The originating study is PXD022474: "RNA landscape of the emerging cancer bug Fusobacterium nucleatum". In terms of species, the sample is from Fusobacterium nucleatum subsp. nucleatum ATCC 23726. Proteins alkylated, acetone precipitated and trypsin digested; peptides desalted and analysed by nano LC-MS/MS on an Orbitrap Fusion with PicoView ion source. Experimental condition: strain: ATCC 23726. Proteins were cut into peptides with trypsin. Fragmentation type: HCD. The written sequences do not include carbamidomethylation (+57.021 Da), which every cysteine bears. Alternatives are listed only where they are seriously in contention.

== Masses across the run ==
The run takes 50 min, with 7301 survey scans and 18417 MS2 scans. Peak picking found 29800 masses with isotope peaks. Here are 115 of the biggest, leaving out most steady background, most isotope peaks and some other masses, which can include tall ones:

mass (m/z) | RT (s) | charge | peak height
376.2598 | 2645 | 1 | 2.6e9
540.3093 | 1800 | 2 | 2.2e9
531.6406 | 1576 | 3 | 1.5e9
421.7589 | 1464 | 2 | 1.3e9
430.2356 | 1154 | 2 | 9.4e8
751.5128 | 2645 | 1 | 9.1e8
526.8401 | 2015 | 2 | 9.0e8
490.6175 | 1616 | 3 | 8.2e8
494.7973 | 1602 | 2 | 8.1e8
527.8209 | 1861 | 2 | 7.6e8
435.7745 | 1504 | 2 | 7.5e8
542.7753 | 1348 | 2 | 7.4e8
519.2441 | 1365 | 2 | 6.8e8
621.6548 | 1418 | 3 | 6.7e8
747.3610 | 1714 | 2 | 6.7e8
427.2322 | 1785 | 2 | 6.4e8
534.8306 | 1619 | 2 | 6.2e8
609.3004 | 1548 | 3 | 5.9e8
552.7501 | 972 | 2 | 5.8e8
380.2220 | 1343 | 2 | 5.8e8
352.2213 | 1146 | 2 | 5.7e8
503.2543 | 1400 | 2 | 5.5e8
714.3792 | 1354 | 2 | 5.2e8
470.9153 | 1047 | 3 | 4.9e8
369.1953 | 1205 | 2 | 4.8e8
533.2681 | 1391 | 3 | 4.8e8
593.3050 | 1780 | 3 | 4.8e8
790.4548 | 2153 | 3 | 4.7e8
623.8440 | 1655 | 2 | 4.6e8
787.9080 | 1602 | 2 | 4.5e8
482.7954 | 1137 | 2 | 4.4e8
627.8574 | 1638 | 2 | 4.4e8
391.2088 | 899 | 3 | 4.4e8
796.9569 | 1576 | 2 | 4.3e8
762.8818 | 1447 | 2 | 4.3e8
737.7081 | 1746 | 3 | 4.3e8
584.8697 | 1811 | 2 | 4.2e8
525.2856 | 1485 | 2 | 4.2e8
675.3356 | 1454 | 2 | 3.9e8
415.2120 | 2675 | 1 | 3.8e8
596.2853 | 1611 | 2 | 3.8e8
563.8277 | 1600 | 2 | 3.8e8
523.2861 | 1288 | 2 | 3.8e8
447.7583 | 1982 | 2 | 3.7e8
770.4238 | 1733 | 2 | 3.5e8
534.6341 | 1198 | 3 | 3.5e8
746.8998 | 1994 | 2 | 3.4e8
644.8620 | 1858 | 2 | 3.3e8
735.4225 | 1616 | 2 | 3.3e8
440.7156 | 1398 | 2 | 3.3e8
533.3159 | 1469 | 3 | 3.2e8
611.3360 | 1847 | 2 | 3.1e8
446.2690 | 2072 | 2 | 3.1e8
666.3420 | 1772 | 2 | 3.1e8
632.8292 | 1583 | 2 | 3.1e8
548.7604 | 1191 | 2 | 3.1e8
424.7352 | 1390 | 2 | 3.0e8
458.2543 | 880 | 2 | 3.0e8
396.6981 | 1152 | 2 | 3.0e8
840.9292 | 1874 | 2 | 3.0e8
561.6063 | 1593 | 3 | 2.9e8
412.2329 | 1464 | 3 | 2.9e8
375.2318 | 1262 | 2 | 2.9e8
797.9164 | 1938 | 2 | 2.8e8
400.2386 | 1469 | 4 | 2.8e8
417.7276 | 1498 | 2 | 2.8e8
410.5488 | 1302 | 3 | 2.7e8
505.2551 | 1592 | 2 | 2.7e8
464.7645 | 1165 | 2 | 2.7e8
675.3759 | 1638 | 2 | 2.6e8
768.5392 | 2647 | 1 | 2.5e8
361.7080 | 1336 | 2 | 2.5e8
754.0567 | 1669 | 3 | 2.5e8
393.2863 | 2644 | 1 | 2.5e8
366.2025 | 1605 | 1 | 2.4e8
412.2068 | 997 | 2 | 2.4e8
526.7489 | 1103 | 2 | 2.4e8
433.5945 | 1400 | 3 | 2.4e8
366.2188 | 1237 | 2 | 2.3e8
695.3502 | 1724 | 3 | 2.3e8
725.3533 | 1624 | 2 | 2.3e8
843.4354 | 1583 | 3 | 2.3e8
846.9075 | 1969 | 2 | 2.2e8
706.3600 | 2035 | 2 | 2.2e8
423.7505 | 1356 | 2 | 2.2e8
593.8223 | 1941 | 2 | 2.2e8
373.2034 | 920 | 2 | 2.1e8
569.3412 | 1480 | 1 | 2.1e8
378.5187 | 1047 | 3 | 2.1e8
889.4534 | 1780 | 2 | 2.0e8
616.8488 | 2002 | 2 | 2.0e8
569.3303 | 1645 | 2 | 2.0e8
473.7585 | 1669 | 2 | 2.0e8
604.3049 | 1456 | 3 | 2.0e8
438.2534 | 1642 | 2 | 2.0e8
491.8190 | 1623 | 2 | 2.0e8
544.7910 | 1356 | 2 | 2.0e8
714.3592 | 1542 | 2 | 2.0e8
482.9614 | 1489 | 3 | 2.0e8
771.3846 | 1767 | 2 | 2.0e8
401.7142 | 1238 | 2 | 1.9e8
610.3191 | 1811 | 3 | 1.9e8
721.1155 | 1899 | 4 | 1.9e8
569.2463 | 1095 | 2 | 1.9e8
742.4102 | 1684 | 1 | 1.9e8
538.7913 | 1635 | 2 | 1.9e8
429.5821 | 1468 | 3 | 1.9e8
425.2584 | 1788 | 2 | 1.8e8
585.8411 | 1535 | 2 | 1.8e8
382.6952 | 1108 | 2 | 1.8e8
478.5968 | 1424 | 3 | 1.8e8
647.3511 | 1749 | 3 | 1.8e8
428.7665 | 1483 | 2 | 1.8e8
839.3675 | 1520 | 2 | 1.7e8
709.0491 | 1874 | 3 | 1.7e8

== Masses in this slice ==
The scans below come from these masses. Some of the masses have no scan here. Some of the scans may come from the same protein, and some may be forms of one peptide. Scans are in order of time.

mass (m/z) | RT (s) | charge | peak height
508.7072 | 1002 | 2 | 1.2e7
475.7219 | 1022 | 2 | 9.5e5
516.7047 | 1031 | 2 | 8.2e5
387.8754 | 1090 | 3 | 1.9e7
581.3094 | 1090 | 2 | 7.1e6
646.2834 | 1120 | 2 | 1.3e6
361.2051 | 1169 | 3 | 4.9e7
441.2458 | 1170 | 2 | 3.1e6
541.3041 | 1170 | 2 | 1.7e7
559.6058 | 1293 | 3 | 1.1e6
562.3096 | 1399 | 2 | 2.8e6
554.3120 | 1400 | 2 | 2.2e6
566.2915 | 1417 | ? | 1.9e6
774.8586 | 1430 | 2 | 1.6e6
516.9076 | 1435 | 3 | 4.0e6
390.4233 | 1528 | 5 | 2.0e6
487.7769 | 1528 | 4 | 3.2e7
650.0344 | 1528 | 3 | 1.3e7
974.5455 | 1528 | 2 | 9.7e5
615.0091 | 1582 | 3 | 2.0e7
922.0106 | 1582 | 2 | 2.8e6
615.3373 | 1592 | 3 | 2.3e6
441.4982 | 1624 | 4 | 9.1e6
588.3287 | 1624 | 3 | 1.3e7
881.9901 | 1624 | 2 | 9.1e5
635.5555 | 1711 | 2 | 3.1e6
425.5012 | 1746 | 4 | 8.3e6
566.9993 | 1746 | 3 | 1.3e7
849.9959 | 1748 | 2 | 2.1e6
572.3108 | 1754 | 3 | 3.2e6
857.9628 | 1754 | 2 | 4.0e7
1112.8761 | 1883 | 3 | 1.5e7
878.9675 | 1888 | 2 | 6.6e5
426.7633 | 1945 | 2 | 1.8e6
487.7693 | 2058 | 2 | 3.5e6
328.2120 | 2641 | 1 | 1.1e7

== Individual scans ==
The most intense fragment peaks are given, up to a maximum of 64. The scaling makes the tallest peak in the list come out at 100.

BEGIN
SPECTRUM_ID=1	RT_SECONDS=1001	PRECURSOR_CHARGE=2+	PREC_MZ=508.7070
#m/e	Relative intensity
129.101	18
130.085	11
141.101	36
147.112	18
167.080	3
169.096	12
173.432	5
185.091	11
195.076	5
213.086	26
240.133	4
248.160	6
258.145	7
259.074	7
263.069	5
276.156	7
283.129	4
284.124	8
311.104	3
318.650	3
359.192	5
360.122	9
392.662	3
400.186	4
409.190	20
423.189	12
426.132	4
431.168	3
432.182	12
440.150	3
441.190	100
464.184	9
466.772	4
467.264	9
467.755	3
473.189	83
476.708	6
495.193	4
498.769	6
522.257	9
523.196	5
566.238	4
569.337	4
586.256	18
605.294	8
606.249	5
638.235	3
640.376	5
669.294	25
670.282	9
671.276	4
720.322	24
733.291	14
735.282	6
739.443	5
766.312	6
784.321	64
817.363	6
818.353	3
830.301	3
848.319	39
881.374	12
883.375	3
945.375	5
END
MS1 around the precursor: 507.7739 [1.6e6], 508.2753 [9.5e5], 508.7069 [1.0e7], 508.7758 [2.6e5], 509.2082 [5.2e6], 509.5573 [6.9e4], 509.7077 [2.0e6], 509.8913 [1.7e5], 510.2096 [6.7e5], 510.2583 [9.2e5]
Plausible peptides:
1. APDM(ox)YM(ox)EK (99%)
What each peak is: 441.19 is y7-64^2, 473.19 is y7^2, 784.32 is y6-64, 848.32 is y6, 141.10 is a2, 669.29 is y5-64, 129.10 is y1-18, 147.11 is y1, 586.26 is y4, 733.29 is y5, 169.10 is b2, 423.19 is y3, 881.37 is y7-64, 130.09 is y1-17, 464.18 is y7-18^2, 522.26 is y4-64, 360.12 is internal-PDM(ox), 284.12 is b3, 258.15 is y2-18, 276.16 is y2, 476.71 is parent-64^2, 359.19 is y3-64, 945.38 is y7, 426.13 is internal-DM(ox)Y, 830.30 is y6-18, 431.17 is b4, 440.15 is internal-YM(ox)E

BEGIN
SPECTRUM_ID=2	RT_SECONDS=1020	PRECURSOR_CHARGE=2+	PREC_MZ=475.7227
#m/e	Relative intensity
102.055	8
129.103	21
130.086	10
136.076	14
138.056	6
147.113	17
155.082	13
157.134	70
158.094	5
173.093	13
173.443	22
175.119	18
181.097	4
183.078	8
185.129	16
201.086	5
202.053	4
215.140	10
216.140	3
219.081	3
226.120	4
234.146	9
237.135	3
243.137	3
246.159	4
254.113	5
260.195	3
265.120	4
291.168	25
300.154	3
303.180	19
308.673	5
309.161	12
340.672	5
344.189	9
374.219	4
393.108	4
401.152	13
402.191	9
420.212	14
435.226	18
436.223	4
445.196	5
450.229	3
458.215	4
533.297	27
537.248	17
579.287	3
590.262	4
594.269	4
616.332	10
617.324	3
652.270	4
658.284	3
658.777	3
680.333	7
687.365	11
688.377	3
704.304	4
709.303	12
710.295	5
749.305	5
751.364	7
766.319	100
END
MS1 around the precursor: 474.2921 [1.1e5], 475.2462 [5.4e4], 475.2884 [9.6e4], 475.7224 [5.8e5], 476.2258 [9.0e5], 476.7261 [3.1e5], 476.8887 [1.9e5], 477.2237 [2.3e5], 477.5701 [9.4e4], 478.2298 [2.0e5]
Plausible peptides:
1. ALGGDM(diox)QAR (90%)
What each peak is: 766.32 is y7, 157.13 is a2, 175.12 is y1, 537.25 is y4, 185.13 is b2, 709.30 is y6, 749.31 is y7-17, 158.09 is y1-17, 374.22 is y3, 652.27 is y5, 246.16 is y2, 393.11 is internal-GGDM(diox)

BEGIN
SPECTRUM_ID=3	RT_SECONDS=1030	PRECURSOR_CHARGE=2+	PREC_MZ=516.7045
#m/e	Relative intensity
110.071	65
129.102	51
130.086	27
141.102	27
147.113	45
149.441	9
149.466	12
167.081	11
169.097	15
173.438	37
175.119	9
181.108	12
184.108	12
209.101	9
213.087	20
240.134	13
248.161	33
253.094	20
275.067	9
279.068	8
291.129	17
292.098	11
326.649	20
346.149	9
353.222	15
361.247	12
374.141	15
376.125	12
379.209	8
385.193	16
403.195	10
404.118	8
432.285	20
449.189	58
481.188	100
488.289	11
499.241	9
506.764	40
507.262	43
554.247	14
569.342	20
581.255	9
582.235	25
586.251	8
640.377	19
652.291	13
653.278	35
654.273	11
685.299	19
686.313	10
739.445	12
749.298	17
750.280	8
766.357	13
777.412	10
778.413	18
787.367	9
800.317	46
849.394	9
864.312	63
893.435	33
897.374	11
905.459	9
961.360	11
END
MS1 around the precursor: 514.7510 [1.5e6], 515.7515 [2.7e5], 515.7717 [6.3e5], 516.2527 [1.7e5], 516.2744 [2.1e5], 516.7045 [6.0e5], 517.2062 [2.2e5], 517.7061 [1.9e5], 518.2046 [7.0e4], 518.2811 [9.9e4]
Against scan 1, the neutral mass is about 16.00 Da heavier. The peaks in common include that scan's b2, y1 and y4. Shifted by that mass, divided by the ion's charge: that scan's y5 to 749.30, y6 to 864.31, y7 to 961.36, y7^2 to 481.19.
Plausible peptides:
1. APDM(diox)YM(ox)EK (90%)
What each peak is: 481.19 is y7^2, 864.31 is y6, 449.19 is y7-64^2, 129.10 is y1-18, 800.32 is y6-64, 147.11 is y1, 141.10 is a2, 130.09 is y1-17, 749.30 is y5, 169.10 is b2, 961.36 is y7, 586.25 is y4

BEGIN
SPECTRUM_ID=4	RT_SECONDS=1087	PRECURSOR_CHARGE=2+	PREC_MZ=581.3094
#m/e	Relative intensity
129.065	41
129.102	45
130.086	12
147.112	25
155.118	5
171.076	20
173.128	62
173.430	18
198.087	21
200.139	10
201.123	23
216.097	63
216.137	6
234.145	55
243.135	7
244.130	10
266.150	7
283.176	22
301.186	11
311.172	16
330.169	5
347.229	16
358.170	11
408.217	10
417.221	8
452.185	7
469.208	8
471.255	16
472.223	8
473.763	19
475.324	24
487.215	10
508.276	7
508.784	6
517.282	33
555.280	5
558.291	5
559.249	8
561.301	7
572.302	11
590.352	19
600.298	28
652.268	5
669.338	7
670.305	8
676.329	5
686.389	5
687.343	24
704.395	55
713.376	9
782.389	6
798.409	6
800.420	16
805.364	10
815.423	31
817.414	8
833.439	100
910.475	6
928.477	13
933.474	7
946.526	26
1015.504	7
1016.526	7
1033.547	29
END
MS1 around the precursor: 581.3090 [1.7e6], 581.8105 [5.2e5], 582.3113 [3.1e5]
Plausible peptides:
1. GASLENDKISK (99%)
What each peak is: 833.44 is y7, 216.10 is b3, 173.13 is internal-SL-28, 234.15 is y2, 704.40 is y6, 129.10 is y1-18, 129.07 is b2, 517.28 is y9^2, 815.42 is y7-18, 1033.55 is y9, 946.53 is y8, 147.11 is y1, 475.32 is y4, 201.12 is internal-SL, 198.09 is b3-18, 473.76 is y8^2, 590.35 is y5, 311.17 is b4-18, 347.23 is y3, 471.26 is internal-NDKI, 928.48 is b9, 130.09 is y1-17, 358.17 is internal-NDK, 572.30 is parent-18^2, 408.22 is y7-18^2, 244.13 is internal-DK, 487.22 is internal-ENDK, 417.22 is y7^2, 243.14 is internal-LE, 1016.53 is y9-17, 1015.50 is b10, 508.28 is y9-18^2, 216.14 is y2-18, 910.48 is b9-18, 686.39 is y6-18

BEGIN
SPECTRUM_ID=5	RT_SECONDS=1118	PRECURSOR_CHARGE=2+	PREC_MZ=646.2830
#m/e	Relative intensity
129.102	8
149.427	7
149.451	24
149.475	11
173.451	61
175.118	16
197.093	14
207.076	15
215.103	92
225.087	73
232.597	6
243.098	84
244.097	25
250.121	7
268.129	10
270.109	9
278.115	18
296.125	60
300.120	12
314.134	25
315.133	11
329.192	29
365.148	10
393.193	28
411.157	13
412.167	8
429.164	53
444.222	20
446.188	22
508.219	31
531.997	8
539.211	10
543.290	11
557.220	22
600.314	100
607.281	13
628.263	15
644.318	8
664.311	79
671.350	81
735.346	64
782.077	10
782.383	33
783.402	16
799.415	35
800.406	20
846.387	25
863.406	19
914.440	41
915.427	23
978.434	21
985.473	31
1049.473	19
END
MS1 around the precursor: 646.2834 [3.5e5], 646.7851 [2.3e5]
Plausible peptides:
1. (+26)-ESADQAGVDAM(ox)R (90%)
What each peak is: 600.31 is y6-64, 215.10 is a2, 243.10 is b2, 671.35 is y7-64, 664.31 is y6, 225.09 is b2-18, 735.35 is y7, 296.13 is b3-18, 429.16 is b4, 914.44 is y9-64, 985.47 is y10-64, 508.22 is y4, 329.19 is y3-64, 393.19 is y3, 846.39 is y8-17, 314.13 is b3, 557.22 is b5, 978.43 is y9, 444.22 is y4-64, 863.41 is y8, 1049.47 is y10, 175.12 is y1, 628.26 is b6, 607.28 is y5, 411.16 is b4-18, 543.29 is y5-64, 315.13 is internal-ADQ, 539.21 is b5-18

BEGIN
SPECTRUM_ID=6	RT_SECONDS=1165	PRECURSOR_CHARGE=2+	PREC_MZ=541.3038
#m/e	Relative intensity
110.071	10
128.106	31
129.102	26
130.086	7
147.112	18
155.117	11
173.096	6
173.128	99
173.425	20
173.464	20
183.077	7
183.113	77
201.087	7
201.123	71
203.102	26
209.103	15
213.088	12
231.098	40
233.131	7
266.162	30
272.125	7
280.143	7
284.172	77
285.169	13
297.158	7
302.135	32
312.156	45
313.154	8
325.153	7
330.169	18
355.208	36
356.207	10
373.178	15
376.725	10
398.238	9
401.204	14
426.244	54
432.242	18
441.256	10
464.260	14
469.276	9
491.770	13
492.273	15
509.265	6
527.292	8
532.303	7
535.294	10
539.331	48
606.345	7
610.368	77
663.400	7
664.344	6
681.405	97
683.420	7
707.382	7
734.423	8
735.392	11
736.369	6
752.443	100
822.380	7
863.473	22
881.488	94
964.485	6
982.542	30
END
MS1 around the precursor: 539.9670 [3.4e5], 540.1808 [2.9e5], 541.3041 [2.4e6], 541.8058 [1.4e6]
Plausible peptides:
1. VTEAAALAAHK (99%)
What each peak is: 752.44 is y8, 173.13 is a2, 681.41 is y7, 881.49 is y9, 610.37 is y6, 183.11 is b2-18, 284.17 is y2, 201.12 is b2, 426.24 is y4, 539.33 is y5, 312.16 is b3-18, 231.10 is internal-TE, 355.21 is y3, 302.14 is internal-TEA, 266.16 is y2-18, 982.54 is y10, 203.10 is internal-TE-28, 129.10 is y1-18, 863.47 is y9-18, 330.17 is b3, 147.11 is y1, 432.24 is y9-18^2, 209.10 is internal-AH, 492.27 is y10^2 M+1, 401.20 is b4, 491.77 is y10^2, 213.09 is internal-TE-18, 376.73 is y8^2, 110.07 is H immonium, 201.09 is internal-EA, 130.09 is y1-17, 272.13 is internal-EAA, 183.08 is internal-EA-18, 532.30 is parent-18^2, 280.14 is internal-AAH

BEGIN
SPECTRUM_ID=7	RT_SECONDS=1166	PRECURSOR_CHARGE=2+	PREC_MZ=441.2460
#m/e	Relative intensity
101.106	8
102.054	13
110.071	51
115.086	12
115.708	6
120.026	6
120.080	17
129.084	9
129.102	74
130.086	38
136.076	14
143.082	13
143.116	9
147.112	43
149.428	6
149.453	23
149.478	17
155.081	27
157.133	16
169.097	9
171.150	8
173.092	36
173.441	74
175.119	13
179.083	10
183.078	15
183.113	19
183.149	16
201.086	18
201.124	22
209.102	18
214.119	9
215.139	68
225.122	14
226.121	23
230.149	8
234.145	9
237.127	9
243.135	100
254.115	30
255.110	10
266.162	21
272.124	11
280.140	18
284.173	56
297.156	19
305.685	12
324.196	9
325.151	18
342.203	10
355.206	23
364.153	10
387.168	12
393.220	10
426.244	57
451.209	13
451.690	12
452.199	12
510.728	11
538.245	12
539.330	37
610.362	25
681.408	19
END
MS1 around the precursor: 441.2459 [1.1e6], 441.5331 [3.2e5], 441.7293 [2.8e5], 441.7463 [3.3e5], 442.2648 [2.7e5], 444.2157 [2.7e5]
Relative to scan 6, the neutral mass is about 200.12 Da lighter. The two peak together, so the shorter may have broken off the longer in the ion source. The peaks in common include that scan's y1, y2, y3, y4, y5, y6 and y7. Moved by the same mass: scan 6's b4 to 201.09 (b2 here).
Plausible peptides:
1. EAAALAAHK (99%)
What each peak is: 129.10 is y1-18, 426.24 is y4, 284.17 is y2, 110.07 is H immonium, 147.11 is y1, 130.09 is y1-17, 539.33 is y5, 173.09 is a2, 254.12 is b3-18, 610.36 is y6, 355.21 is y3, 266.16 is y2-18, 681.41 is y7, 280.14 is internal-AAH, 325.15 is b4-18, 201.09 is b2, 183.08 is b2-18, 102.05 is a1, 305.69 is y6^2, 272.12 is b3, 393.22 is internal-LAAH, 214.12 is internal-AAA, 101.11 is K immonium

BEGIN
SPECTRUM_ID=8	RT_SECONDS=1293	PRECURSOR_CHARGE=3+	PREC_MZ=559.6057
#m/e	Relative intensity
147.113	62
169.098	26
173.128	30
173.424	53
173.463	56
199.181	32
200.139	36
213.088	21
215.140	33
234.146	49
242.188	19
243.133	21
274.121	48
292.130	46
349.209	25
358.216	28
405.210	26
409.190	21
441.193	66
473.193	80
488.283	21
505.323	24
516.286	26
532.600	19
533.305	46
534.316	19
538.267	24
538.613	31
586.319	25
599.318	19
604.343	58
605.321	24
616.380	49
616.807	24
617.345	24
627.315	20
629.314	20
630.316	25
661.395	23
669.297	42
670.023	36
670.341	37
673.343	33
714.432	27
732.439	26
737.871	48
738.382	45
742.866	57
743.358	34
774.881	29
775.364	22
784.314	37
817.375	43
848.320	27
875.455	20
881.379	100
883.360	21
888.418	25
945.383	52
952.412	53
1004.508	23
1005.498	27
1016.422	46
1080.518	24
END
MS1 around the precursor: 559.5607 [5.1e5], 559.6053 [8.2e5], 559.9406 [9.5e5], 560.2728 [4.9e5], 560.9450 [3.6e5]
Against scan 1, the neutral mass is about 660.40 Da heavier. Shared peaks include scan 1's y1, y6, y7 and y7^2.
Plausible peptides:
1. KGSFLKAPDM(ox)YM(ox)EK (90%)
What each peak is: 473.19 is y7^2, 441.19 is y7-64^2, 147.11 is y1, 952.41 is y8-64, 945.38 is y7, 274.12 is internal-GSF-18, 292.13 is internal-GSF, 1016.42 is y8, 533.31 is b5, 669.30 is y5-64, 358.22 is b7-17^2, 848.32 is y6, 714.43 is b7-18, 732.44 is b7, 516.29 is b5-17, 169.10 is b2-17, 661.40 is b6

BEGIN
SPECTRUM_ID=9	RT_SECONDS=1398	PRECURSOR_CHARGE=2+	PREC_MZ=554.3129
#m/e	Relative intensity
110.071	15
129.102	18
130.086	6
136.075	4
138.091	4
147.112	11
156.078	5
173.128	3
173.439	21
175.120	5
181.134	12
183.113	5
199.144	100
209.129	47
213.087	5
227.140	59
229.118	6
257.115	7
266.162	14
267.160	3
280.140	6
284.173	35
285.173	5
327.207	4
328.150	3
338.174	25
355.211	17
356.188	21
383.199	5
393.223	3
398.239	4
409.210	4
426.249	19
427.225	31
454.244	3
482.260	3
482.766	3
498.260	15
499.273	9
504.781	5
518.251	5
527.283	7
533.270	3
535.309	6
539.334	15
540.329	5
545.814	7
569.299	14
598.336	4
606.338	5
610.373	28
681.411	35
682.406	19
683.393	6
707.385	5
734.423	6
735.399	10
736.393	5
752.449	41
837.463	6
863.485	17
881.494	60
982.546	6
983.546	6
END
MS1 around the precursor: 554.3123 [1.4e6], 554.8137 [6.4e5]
Against scan 6, this peptide measures about 26.02 Da heavier. Recurring here: that scan's y3, y4, y5, y6, y7, y8, y9 and y10. Shifted by that mass: that scan's b2 to 227.14, b3 to 356.19, b4 to 427.23.
Plausible peptides:
1. (+26)-VTEAAALAAHK (90%)
What each peak is: 199.14 is a2, 881.49 is y9, 227.14 is b2, 209.13 is b2-18, 752.45 is y8, 681.41 is y7, 284.17 is y2, 427.23 is b4, 610.37 is y6, 338.17 is b3-18, 356.19 is b3, 426.25 is y4, 129.10 is y1-18, 355.21 is y3, 863.49 is y9-18, 539.33 is y5, 110.07 is H immonium, 498.26 is b5, 266.16 is y2-18, 569.30 is b6, 147.11 is y1, 735.40 is b8-18, 545.81 is parent-17^2, 983.55 is y10 M+1, 982.55 is y10, 130.09 is y1-17, 327.21 is internal-AAAL, 409.21 is b4-18, 482.77 is y10-18^2

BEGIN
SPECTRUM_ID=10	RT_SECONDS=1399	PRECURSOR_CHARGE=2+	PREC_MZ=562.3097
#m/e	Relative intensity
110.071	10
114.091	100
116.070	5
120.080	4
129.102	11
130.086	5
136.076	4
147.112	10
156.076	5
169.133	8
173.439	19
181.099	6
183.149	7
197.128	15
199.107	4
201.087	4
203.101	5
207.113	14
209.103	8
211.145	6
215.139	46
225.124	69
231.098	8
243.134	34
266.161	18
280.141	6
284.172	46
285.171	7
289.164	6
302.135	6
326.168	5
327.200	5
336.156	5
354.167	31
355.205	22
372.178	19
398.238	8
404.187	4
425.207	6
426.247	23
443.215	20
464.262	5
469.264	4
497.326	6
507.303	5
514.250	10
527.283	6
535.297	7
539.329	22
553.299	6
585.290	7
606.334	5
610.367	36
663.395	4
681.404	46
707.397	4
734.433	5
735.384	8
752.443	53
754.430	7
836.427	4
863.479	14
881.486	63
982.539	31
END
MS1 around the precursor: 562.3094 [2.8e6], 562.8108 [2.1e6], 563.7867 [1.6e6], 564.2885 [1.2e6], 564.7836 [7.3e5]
Relative to scan 6, this peptide measures about 42.01 Da heavier. Shared peaks include scan 6's y3, y4, y5, y6, y7, y8, y9 and y10. Shifted by that mass: that scan's b2 to 243.13, b3 to 372.18, b4 to 443.22.
Plausible peptides:
1. (ac)-VTEAAALAAHK (90%)
What each peak is: 114.09 is a1, 225.12 is b2-18, 881.49 is y9, 752.44 is y8, 284.17 is y2, 215.14 is a2, 681.40 is y7, 610.37 is y6, 243.13 is b2, 354.17 is b3-18, 982.54 is y10, 426.25 is y4, 355.21 is y3, 539.33 is y5, 443.22 is b4, 372.18 is b3, 266.16 is y2-18, 863.48 is y9-18, 129.10 is y1-18, 514.25 is b5, 110.07 is H immonium, 147.11 is y1, 231.10 is internal-TE, 209.10 is internal-AH, 585.29 is b6, 425.21 is b4-18, 302.14 is internal-TEA, 280.14 is internal-AAH, 553.30 is parent-18^2, 203.10 is internal-TE-28, 130.09 is y1-17, 201.09 is internal-EA

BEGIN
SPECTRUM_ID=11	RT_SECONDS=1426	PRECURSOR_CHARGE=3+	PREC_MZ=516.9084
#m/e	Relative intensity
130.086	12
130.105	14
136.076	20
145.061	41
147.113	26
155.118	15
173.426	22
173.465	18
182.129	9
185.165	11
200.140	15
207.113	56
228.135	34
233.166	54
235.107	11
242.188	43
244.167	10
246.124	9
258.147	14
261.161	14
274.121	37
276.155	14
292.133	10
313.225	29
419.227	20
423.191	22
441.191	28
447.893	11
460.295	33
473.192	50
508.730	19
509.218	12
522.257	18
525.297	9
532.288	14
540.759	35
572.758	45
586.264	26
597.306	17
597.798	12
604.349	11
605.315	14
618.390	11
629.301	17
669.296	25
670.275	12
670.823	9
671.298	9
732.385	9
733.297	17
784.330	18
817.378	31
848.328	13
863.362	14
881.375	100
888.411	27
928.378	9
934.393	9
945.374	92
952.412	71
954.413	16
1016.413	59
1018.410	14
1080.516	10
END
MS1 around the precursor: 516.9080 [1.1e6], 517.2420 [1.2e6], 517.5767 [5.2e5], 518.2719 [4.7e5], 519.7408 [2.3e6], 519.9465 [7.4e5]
Relative to scan 8, the neutral mass is about 128.09 Da lighter. Recurring here: that scan's y1, y6, y7, y7^2 and y8. Shifted by that mass: that scan's b7 to 604.35 (b6 here).
Plausible peptides:
1. GSFLKAPDM(ox)YM(ox)EK (99%)
What each peak is: 881.38 is y7-64, 945.37 is y7, 952.41 is y8-64, 1016.41 is y8, 473.19 is y7^2, 572.76 is y9^2, 145.06 is b2, 274.12 is b3-18, 540.76 is y9-64^2, 460.30 is internal-FLKA, 313.23 is internal-LKA, 441.19 is y7-64^2, 586.26 is y4, 147.11 is y1, 669.30 is y5-64, 423.19 is y3, 136.08 is Y immonium, 522.26 is y4-64, 629.30 is y10^2, 733.30 is y5, 276.16 is y2, 258.15 is y2-18, 848.33 is y6, 130.09 is y1-17, 604.35 is b6, 1080.52 is y9-64, 292.13 is b3

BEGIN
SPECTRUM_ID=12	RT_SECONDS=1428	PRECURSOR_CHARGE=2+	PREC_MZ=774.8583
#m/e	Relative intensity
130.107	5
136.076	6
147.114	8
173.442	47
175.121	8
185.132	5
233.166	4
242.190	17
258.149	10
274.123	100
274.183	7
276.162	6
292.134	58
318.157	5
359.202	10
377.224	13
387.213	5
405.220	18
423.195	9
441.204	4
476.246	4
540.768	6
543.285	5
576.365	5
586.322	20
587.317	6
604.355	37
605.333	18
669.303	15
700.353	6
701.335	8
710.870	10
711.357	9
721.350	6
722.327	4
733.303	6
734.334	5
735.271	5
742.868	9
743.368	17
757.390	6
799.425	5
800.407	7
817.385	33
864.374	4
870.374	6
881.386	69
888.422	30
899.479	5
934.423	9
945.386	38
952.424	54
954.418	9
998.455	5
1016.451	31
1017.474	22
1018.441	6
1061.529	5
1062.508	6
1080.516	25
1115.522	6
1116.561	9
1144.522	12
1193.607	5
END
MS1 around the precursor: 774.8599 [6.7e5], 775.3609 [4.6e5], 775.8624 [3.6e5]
Same neutral mass as scan 11, in a different charge state and at about the same time. Shared peaks include that scan's b3, b6, y1, y2, y3, y5 and y7.
Plausible peptides:
1. GSFLKAPDM(ox)YM(ox)EK (99%)
What each peak is: 274.12 is b3-18, 881.39 is y7-64, 292.13 is b3, 952.42 is y8-64, 945.39 is y7, 604.36 is b6, 1080.52 is y9-64, 405.22 is b4, 669.30 is y5-64, 377.22 is a4, 1144.52 is y9, 258.15 is y2-18, 742.87 is parent-64^2, 423.20 is y3, 147.11 is y1, 733.30 is y5, 276.16 is y2, 136.08 is Y immonium, 576.37 is a6, 387.21 is b4-18, 899.48 is b9-64, 1193.61 is y10-64

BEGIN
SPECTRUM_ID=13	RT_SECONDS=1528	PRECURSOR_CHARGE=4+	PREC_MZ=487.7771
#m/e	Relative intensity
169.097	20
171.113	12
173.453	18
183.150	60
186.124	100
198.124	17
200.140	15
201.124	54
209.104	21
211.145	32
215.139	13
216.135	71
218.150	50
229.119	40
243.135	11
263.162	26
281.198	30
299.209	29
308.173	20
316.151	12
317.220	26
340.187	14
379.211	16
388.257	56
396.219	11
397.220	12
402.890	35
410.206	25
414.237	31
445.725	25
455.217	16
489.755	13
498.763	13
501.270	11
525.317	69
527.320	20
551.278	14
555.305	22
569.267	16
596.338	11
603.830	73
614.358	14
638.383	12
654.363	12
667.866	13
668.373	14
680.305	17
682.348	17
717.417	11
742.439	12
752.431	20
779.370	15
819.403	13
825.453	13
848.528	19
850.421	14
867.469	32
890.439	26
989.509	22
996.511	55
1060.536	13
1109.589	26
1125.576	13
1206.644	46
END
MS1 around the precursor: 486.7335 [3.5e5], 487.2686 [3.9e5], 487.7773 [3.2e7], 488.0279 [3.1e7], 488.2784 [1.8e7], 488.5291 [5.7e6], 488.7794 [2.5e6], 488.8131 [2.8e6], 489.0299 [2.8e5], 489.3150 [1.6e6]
Plausible peptides:
1. GKIDLSKPLEDNIHAVAK (99%)
What each peak is: 186.12 is b2, 603.83 is y11^2, 216.14 is internal-SK, 525.32 is y5, 183.15 is internal-PL-28, 388.26 is y4, 996.51 is y9, 201.12 is y2-17, 218.15 is y2, 1206.64 is y11, 229.12 is internal-ID, 402.89 is y11^3, 867.47 is y8, 211.15 is internal-PL, 414.24 is b4, 281.20 is b3-18, 299.21 is b3, 263.16 is y5^2, 1109.59 is y10, 317.22 is y3, 555.31 is y10^2, 209.10 is internal-HA, 169.10 is b2-17, 752.43 is y7, 308.17 is internal-HAV, 527.32 is b5, 198.12 is internal-SK-18, 455.22 is internal-PLED, 379.21 is internal-HAVA, 200.14 is y2-18, 668.37 is y12^2 M+1, 614.36 is b6, 340.19 is internal-PLE, 667.87 is y12^2, 825.45 is y15^2, 489.76 is y9-18^2, 215.14 is internal-LE-28, 498.76 is y9^2, 171.11 is internal-AV, 316.15 is internal-DLS, 742.44 is b7, 596.34 is b6-18, 243.14 is internal-LE, 396.22 is b4-18

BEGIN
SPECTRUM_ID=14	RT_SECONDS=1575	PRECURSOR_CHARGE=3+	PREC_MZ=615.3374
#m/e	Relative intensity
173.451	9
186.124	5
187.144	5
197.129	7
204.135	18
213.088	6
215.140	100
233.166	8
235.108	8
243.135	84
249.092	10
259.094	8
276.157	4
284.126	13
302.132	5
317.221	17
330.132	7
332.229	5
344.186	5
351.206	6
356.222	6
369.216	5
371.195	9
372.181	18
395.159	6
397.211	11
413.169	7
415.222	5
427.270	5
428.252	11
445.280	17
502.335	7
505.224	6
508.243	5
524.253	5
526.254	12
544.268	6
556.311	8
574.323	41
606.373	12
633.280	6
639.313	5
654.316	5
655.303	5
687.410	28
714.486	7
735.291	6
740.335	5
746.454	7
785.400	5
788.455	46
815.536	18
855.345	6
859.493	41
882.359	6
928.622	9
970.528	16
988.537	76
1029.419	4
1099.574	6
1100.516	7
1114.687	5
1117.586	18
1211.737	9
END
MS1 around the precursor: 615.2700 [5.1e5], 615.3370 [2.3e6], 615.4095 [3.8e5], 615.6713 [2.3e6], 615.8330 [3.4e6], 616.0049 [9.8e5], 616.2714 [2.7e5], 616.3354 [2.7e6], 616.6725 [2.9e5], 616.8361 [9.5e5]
Plausible peptides:
1. M(ox)TAQGQPN(deam)AITVLAVGKK (85%)
2. anything else (15%)
What each peak is: 815.54 is y8, 606.37 is y12^2, 249.09 is b2, 928.62 is y9, 1211.74 is y12, 502.34 is y5, 714.49 is y7, 332.23 is y3, 1114.69 is y11

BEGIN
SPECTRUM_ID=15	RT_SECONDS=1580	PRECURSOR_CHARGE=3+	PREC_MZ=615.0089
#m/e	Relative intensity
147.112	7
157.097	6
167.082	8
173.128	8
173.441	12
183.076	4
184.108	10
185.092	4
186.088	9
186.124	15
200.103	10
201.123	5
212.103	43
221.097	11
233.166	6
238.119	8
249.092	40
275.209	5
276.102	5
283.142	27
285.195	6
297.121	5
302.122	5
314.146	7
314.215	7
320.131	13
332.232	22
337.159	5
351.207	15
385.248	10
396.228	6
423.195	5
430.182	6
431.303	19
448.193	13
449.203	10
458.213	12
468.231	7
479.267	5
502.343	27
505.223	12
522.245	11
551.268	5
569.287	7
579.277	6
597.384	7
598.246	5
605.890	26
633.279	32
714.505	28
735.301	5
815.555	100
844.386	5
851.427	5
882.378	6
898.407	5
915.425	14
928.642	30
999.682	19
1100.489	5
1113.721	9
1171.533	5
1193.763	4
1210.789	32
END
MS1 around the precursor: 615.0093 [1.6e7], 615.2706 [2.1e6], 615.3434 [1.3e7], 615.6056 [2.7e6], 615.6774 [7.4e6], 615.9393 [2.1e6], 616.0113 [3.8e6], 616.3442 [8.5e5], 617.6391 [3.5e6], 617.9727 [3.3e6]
Relative to scan 14, the neutral mass is about 0.99 Da lighter. Recurring here: scan 14's b2, y3, y5, y8 and y9. Moved by the same mass, divided by the ion's charge: scan 14's y11 to 1113.72, y12^2 to 605.89.
Plausible peptides:
1. M(ox)TAQGQPNAITVLAVGKK (99%)
What each peak is: 815.56 is y8, 249.09 is b2, 633.28 is b6, 1210.79 is y12, 928.64 is y9, 714.51 is y7, 502.34 is y5, 283.14 is internal-GQP, 605.89 is y12^2, 332.23 is y3, 999.68 is y10, 431.30 is y4, 915.43 is b9, 320.13 is b3, 448.19 is b4, 505.22 is b5, 221.10 is a2, 385.25 is internal-AITV, 1113.72 is y11, 147.11 is y1, 597.38 is y12-17^2, 396.23 is internal-PNAI, 430.18 is b4-18, 285.20 is internal-VGK, 275.21 is y2, 844.39 is b8, 302.12 is b3-18, 1193.76 is y12-17

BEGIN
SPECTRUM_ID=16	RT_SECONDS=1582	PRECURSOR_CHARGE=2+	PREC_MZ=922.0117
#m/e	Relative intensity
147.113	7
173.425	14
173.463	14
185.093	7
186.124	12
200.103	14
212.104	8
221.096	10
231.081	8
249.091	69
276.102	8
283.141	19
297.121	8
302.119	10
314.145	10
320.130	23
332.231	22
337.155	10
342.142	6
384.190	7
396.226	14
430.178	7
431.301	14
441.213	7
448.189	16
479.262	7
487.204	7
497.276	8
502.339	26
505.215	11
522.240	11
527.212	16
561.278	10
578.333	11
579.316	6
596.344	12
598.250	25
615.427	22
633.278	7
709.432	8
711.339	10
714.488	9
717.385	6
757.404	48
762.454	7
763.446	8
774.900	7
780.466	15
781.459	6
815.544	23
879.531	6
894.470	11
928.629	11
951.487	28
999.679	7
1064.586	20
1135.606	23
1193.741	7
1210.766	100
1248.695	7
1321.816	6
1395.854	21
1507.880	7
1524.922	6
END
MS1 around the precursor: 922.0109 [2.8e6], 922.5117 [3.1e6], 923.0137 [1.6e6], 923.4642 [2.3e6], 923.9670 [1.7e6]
Same neutral mass as scan 15, in a different charge state and at about the same time. Recurring here: that scan's y3, y4, y5, y7, y8, y9, y10 and y12.
Plausible peptides:
1. M(ox)TAQGQPNAITVLAVGKK (99%)
What each peak is: 1210.77 is y12, 249.09 is b2, 502.34 is y5, 815.54 is y8, 320.13 is b3, 332.23 is y3, 615.43 is y6, 1395.85 is y14, 283.14 is internal-GQP, 448.19 is b4, 431.30 is y4, 396.23 is internal-PNAI, 200.10 is internal-AQ, 186.12 is internal-GK, 596.34 is internal-PNAITV, 505.22 is b5, 928.63 is y9, 302.12 is b3-18, 221.10 is a2, 714.49 is y7, 231.08 is b2-18, 212.10 is internal-PN, 497.28 is internal-PNAIT, 633.28 is b6, 384.19 is b4-64, 487.20 is b5-18, 762.45 is y15^2, 999.68 is y10, 1193.74 is y12-17, 185.09 is b2-64, 441.21 is b5-64, 430.18 is b4-18, 147.11 is y1, 1321.82 is y13-17

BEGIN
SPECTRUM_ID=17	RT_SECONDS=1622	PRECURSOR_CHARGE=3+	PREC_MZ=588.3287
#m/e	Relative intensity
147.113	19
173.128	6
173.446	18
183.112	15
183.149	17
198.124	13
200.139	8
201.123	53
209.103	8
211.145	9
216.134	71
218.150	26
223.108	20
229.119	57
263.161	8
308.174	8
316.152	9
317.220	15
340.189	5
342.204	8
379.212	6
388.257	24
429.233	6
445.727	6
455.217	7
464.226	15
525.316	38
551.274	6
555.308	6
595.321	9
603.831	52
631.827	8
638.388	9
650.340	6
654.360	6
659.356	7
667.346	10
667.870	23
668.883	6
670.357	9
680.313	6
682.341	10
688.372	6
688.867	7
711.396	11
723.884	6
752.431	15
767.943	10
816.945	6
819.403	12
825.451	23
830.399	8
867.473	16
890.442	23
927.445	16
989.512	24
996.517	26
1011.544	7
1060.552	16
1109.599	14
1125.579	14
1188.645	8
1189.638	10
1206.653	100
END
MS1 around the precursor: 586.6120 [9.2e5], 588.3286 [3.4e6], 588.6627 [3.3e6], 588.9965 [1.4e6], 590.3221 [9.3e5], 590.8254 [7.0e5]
Relative to scan 13, the neutral mass is about 185.12 Da lighter. The peaks in common include that scan's y8, y9, y10, y10^2, y11, y11^2, y12^2 and y15^2. Shifted by that mass: scan 13's b4 to 229.12 (b2 here), b5 to 342.20 (b3 here), b6 to 429.23 (b4 here).
Plausible peptides:
1. IDLSKPLEDNIHAVAK (99%)
What each peak is: 1206.65 is y11, 216.13 is internal-SK, 229.12 is b2, 201.12 is a2, 603.83 is y11^2, 525.32 is y5, 996.52 is y9, 218.15 is y2, 388.26 is y4, 825.45 is y15^2, 667.87 is y12^2, 147.11 is y1, 183.15 is internal-PL-28, 867.47 is y8, 752.43 is y7, 317.22 is y3, 1125.58 is b10, 1109.60 is y10, 198.12 is internal-SK-18, 711.40 is y13^2, 767.94 is y14^2, 1189.64 is y11-17, 682.34 is internal-PLEDNI, 316.15 is internal-DLS, 211.15 is internal-PL, 595.32 is y11-17^2, 308.17 is internal-HAV, 1188.65 is y11-18, 200.14 is y2-18, 209.10 is internal-HA, 263.16 is y5^2, 342.20 is b3, 455.22 is internal-PLED, 1011.54 is b9, 659.36 is y12-17^2, 379.21 is internal-HAVA, 688.37 is b12^2, 723.88 is b13^2, 555.31 is y10^2, 429.23 is b4, 816.95 is y15-17^2, 340.19 is internal-PLE

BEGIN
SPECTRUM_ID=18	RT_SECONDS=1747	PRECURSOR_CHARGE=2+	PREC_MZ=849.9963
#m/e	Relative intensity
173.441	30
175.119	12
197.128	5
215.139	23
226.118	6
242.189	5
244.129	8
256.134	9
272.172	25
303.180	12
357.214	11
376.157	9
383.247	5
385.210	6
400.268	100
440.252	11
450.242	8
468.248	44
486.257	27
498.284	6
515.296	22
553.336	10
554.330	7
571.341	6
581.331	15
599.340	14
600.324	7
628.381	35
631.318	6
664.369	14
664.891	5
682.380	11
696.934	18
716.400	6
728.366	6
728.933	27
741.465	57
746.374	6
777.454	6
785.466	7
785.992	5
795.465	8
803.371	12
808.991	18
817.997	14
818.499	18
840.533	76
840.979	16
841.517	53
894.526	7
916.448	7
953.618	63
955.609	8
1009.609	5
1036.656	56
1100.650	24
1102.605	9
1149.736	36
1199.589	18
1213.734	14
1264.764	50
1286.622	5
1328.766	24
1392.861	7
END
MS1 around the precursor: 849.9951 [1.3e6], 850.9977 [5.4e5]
Plausible peptides:
1. ELKDLM(ox)IVILDKPR (99%)
What each peak is: 400.27 is y3, 840.53 is y7, 953.62 is y8, 741.47 is y6, 1036.66 is y9-64, 1264.76 is y11-64, 468.25 is b4-18, 1149.74 is y10-64, 628.38 is y5, 486.26 is b4, 728.93 is y12^2, 272.17 is y2, 1100.65 is y9, 1328.77 is y11, 215.14 is a2, 515.30 is y4, 818.50 is parent-64^2 M+1, 696.93 is y12-64^2, 581.33 is b5-18, 1213.73 is y10, 818.00 is parent-64^2, 599.34 is b5, 175.12 is y1, 357.21 is internal-LKD, 682.38 is b6-64, 376.16 is internal-DLM(ox), 244.13 is internal-KD, 795.47 is b7-64, 1392.86 is y12-64, 894.53 is b8-64, 785.47 is y13^2, 746.37 is b6, 728.37 is b6-18, 242.19 is internal-LK, 664.89 is y11^2

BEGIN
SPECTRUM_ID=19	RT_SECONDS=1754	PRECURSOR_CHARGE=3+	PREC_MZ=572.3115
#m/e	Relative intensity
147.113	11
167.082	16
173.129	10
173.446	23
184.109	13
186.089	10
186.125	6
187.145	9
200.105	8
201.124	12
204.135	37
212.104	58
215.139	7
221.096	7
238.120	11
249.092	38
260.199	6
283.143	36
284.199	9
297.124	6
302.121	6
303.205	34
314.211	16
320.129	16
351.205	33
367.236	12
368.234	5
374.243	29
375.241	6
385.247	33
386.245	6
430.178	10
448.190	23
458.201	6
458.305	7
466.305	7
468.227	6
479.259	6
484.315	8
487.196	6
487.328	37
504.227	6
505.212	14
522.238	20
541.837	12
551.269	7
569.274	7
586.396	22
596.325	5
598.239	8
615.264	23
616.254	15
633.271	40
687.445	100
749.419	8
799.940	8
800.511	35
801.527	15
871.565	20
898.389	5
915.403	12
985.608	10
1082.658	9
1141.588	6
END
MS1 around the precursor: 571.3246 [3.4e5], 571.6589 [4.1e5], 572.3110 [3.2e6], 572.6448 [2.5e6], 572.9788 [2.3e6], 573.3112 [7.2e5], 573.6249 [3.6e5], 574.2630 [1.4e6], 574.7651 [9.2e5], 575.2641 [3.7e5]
Against scan 15, the neutral mass is about 128.09 Da lighter. The peaks in common include scan 15's b2, b3, b4, b5, b6 and y1. Moved by the same mass, divided by the ion's charge: scan 15's y3 to 204.14 (y2 here), y4 to 303.21 (y3 here), y5 to 374.24 (y4 here), y11 to 985.61 (y10 here), y12^2 to 541.84 (y11^2 here).
Plausible peptides:
1. M(ox)TAQGQPNAITVLAVGK (99%)
What each peak is: 687.45 is y7, 212.10 is internal-PN, 633.27 is b6, 249.09 is b2, 204.14 is y2, 487.33 is y5, 283.14 is internal-GQP, 303.21 is y3, 385.25 is internal-AITV, 374.24 is y4, 448.19 is b4, 615.26 is b6-18, 586.40 is y6, 871.57 is y9, 314.21 is internal-ITV, 320.13 is b3, 505.21 is b5, 184.11 is internal-PN-28, 541.84 is y11^2, 915.40 is b9, 201.12 is internal-TV, 147.11 is y1, 186.09 is internal-QG, 173.13 is internal-TV-28, 985.61 is y10, 430.18 is b4-18, 1082.66 is y11, 284.20 is internal-VLA, 187.15 is internal-IT-28, 200.11 is internal-AQ, 569.27 is b6-64, 221.10 is a2, 215.14 is internal-IT, 186.13 is y2-18, 302.12 is b3-18, 487.20 is b5-18

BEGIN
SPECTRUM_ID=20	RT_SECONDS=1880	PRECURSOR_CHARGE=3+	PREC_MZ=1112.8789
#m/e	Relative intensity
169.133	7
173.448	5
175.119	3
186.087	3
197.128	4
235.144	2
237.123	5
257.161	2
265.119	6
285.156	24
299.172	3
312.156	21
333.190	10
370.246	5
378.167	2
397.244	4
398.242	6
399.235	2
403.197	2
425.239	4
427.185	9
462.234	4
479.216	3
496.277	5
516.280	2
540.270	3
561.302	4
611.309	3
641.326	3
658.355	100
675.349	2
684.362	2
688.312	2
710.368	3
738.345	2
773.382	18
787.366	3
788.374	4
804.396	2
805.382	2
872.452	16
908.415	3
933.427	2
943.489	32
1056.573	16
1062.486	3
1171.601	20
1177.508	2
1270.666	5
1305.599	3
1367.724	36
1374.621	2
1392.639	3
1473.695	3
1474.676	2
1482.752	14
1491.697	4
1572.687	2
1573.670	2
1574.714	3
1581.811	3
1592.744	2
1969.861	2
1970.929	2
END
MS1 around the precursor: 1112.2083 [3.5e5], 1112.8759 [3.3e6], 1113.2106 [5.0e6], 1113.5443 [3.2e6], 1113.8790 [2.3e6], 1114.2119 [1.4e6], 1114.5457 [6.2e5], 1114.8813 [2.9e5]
Plausible peptides:
1. VGQIYNEEEKDSVTYVDPVDIAVDPVEGTR (99%)
What each peak is: 658.36 is y6, 1367.72 is y13, 943.49 is y9, 285.16 is b3, 312.16 is internal-VDP, 1171.60 is y11, 773.38 is y7, 1056.57 is y10, 872.45 is y8, 1482.75 is y14, 333.19 is y3, 427.19 is internal-DPVD, 169.13 is internal-PV-28, 398.24 is b4, 265.12 is internal-TY, 237.12 is internal-TY-28, 370.25 is a4, 1270.67 is y12, 496.28 is internal-PVDIA, 197.13 is internal-PV, 462.23 is y4, 561.30 is b5, 425.24 is internal-PVDI, 1491.70 is b13, 788.37 is b14-17^2, 641.33 is y6-17, 1305.60 is b11, 299.17 is internal-GQI, 1392.64 is b12, 1581.81 is y15, 186.09 is internal-GQ, 1062.49 is b9, 787.37 is b7-17, 1473.70 is b13-18, 479.22 is internal-TYVD, 1574.71 is b14-18, 175.12 is y1, 1474.68 is b13-17, 378.17 is internal-YVD, 688.31 is b12-17^2, 804.40 is b7, 675.35 is b6, 257.16 is a3, 684.36 is y13^2, 1374.62 is b12-18, 933.43 is b8, 1592.74 is b14

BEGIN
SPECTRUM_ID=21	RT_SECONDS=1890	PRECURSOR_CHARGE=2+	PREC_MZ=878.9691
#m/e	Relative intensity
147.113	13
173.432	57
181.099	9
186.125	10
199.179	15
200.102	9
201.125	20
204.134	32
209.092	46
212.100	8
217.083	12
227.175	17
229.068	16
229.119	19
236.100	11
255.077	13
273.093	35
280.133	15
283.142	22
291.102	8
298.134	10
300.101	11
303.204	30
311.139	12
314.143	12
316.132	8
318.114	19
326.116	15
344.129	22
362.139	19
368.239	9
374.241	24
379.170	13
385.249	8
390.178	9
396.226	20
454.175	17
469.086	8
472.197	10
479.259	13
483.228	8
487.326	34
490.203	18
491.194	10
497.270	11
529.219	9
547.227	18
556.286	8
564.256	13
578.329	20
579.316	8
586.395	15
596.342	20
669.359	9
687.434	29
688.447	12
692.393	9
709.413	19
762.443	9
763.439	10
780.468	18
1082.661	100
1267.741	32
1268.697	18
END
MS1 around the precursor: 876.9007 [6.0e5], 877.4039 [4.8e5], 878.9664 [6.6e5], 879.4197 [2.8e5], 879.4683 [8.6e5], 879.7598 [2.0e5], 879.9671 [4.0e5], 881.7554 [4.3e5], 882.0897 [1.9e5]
Compared with scan 19, the neutral mass is about 42.01 Da heavier. Shared peaks include that scan's y1, y2, y3, y4, y5, y6, y7 and y11. Moved by the same mass: that scan's b2 to 291.10, b3 to 362.14, b4 to 490.20.
Plausible peptides:
1. (ac)-M(ox)TAQGQPNAITVLAVGK (85%)
2. anything else (15%)
What each peak is: 1082.66 is y11, 273.09 is b2-18, 487.33 is y5, 204.13 is y2, 1267.74 is y13, 303.20 is y3, 687.43 is y7, 374.24 is y4, 283.14 is internal-GQP, 344.13 is b3-18, 396.23 is internal-PNAI, 596.34 is internal-PNAITV, 362.14 is b3, 490.20 is b4, 586.40 is y6, 147.11 is y1, 497.27 is internal-PNAIT, 186.13 is y2-18, 291.10 is b2, 385.25 is internal-AITV

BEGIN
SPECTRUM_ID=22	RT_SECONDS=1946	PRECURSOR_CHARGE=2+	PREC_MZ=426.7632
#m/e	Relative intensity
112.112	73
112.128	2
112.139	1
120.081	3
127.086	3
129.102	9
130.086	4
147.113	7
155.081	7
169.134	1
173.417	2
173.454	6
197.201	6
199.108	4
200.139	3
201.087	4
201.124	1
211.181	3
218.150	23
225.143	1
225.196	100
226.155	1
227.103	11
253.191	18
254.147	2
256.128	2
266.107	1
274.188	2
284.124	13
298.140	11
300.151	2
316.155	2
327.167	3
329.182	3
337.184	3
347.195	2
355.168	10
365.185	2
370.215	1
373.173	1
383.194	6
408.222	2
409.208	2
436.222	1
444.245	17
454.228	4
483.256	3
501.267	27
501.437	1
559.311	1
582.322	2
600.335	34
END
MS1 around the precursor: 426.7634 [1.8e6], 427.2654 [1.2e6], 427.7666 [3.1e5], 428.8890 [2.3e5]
Plausible peptides:
1. (+26)-LIVGPEAK (85%)
2. anything else (15%)
What each peak is: 225.20 is a2, 112.11 is a1, 600.34 is y6, 501.27 is y5, 218.15 is y2, 253.19 is b2, 444.25 is y4, 284.12 is internal-GPE, 227.10 is internal-PE, 298.14 is internal-PEA, 129.10 is y1-18, 147.11 is y1, 155.08 is internal-GP, 383.19 is internal-VGPE, 199.11 is internal-PE-28, 130.09 is y1-17, 201.09 is internal-EA, 329.18 is y3-18, 200.14 is y2-18, 483.26 is y5-18, 127.09 is internal-GP-28, 582.32 is y6-18, 347.20 is y3, 201.12 is y2-17

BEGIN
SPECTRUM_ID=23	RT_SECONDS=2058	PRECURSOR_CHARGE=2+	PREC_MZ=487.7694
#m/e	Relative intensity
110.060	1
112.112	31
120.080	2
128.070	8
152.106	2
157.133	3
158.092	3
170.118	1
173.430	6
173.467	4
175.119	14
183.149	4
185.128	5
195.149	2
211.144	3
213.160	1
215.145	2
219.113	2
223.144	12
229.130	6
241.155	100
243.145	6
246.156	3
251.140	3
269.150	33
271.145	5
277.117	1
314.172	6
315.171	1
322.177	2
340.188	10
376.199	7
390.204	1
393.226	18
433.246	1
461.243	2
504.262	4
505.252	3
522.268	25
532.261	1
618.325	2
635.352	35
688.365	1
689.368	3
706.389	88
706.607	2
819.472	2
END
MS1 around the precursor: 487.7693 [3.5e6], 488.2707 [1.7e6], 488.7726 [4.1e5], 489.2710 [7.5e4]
Plausible peptides:
1. (+26)-ELALEFAR (90%)
What each peak is: 241.16 is a2, 706.39 is y6, 635.35 is y5, 269.15 is b2, 522.27 is y4, 393.23 is y3, 175.12 is y1, 340.19 is b3, 128.07 is a1, 376.20 is y3-17, 314.17 is internal-ALE, 229.13 is y2-17, 185.13 is internal-LA, 504.26 is y4-18, 157.13 is internal-LA-28, 158.09 is y1-17, 246.16 is y2, 689.37 is y6-17, 251.14 is b2-18, 461.24 is internal-ALEF, 219.11 is internal-FA, 618.33 is y5-17, 322.18 is b3-18, 120.08 is F immonium, 819.47 is y7, 277.12 is internal-EF, 390.20 is internal-LEF

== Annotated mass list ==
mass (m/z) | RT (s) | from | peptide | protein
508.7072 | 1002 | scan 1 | APDM(ox)YM(ox)EK | glpX
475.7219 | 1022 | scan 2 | ALGGDM(diox)QAR | glpX
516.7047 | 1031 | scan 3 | APDM(diox)YM(ox)EK | glpX
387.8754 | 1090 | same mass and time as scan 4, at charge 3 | GASLENDKISK | glpX
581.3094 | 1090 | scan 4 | GASLENDKISK | glpX
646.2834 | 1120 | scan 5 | (+26)-ESADQAGVDAM(ox)R | glpX
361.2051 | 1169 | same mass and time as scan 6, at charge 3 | VTEAAALAAHK | glpX
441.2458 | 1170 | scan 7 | EAAALAAHK | glpX
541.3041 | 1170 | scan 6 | VTEAAALAAHK | glpX
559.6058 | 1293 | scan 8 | KGSFLKAPDM(ox)YM(ox)EK | glpX
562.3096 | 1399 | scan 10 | (ac)-VTEAAALAAHK | glpX
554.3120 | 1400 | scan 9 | (+26)-VTEAAALAAHK | glpX
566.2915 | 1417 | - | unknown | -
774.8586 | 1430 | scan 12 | GSFLKAPDM(ox)YM(ox)EK | glpX
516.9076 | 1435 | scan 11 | GSFLKAPDM(ox)YM(ox)EK | glpX
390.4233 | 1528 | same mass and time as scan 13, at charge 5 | GKIDLSKPLEDNIHAVAK | glpX
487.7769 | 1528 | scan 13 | GKIDLSKPLEDNIHAVAK | glpX
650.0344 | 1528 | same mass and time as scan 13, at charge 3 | GKIDLSKPLEDNIHAVAK | glpX
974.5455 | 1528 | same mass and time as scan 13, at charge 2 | GKIDLSKPLEDNIHAVAK | glpX
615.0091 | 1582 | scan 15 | M(ox)TAQGQPNAITVLAVGKK | glpX
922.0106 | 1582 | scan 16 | M(ox)TAQGQPNAITVLAVGKK | glpX
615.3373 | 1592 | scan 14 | M(ox)TAQGQPN(deam)AITVLAVGKK | glpX
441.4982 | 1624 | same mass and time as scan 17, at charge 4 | IDLSKPLEDNIHAVAK | glpX
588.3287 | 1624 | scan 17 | IDLSKPLEDNIHAVAK | glpX
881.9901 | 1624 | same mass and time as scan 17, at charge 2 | IDLSKPLEDNIHAVAK | glpX
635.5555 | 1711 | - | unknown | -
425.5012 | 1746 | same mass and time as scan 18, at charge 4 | ELKDLM(ox)IVILDKPR | glpX
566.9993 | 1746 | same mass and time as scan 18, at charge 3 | ELKDLM(ox)IVILDKPR | glpX
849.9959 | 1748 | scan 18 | ELKDLM(ox)IVILDKPR | glpX
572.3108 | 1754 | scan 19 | M(ox)TAQGQPNAITVLAVGK | glpX
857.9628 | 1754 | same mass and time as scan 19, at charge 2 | M(ox)TAQGQPNAITVLAVGK | glpX
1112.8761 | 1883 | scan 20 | VGQIYNEEEKDSVTYVDPVDIAVDPVEGTR | glpX
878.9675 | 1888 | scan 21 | (ac)-M(ox)TAQGQPNAITVLAVGK | glpX
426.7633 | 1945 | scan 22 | (+26)-LIVGPEAK | glpX
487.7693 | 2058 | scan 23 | (+26)-ELALEFAR | glpX
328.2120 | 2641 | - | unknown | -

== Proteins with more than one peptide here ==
- Scans 1, 2, 3, 4, 5, 6, 7, 8, 9, 10, 11, 12, 13, 14, 15, 16, 17, 18, 19, 20, 21, 22 and 23: 16 peptides of Fructose-1,6-bisphosphatase (glpX, D5RCD7). These scans cover residues 4-22, 30-41, 72-158, 163-176, 233-241 and 250-260 of its 346 residues.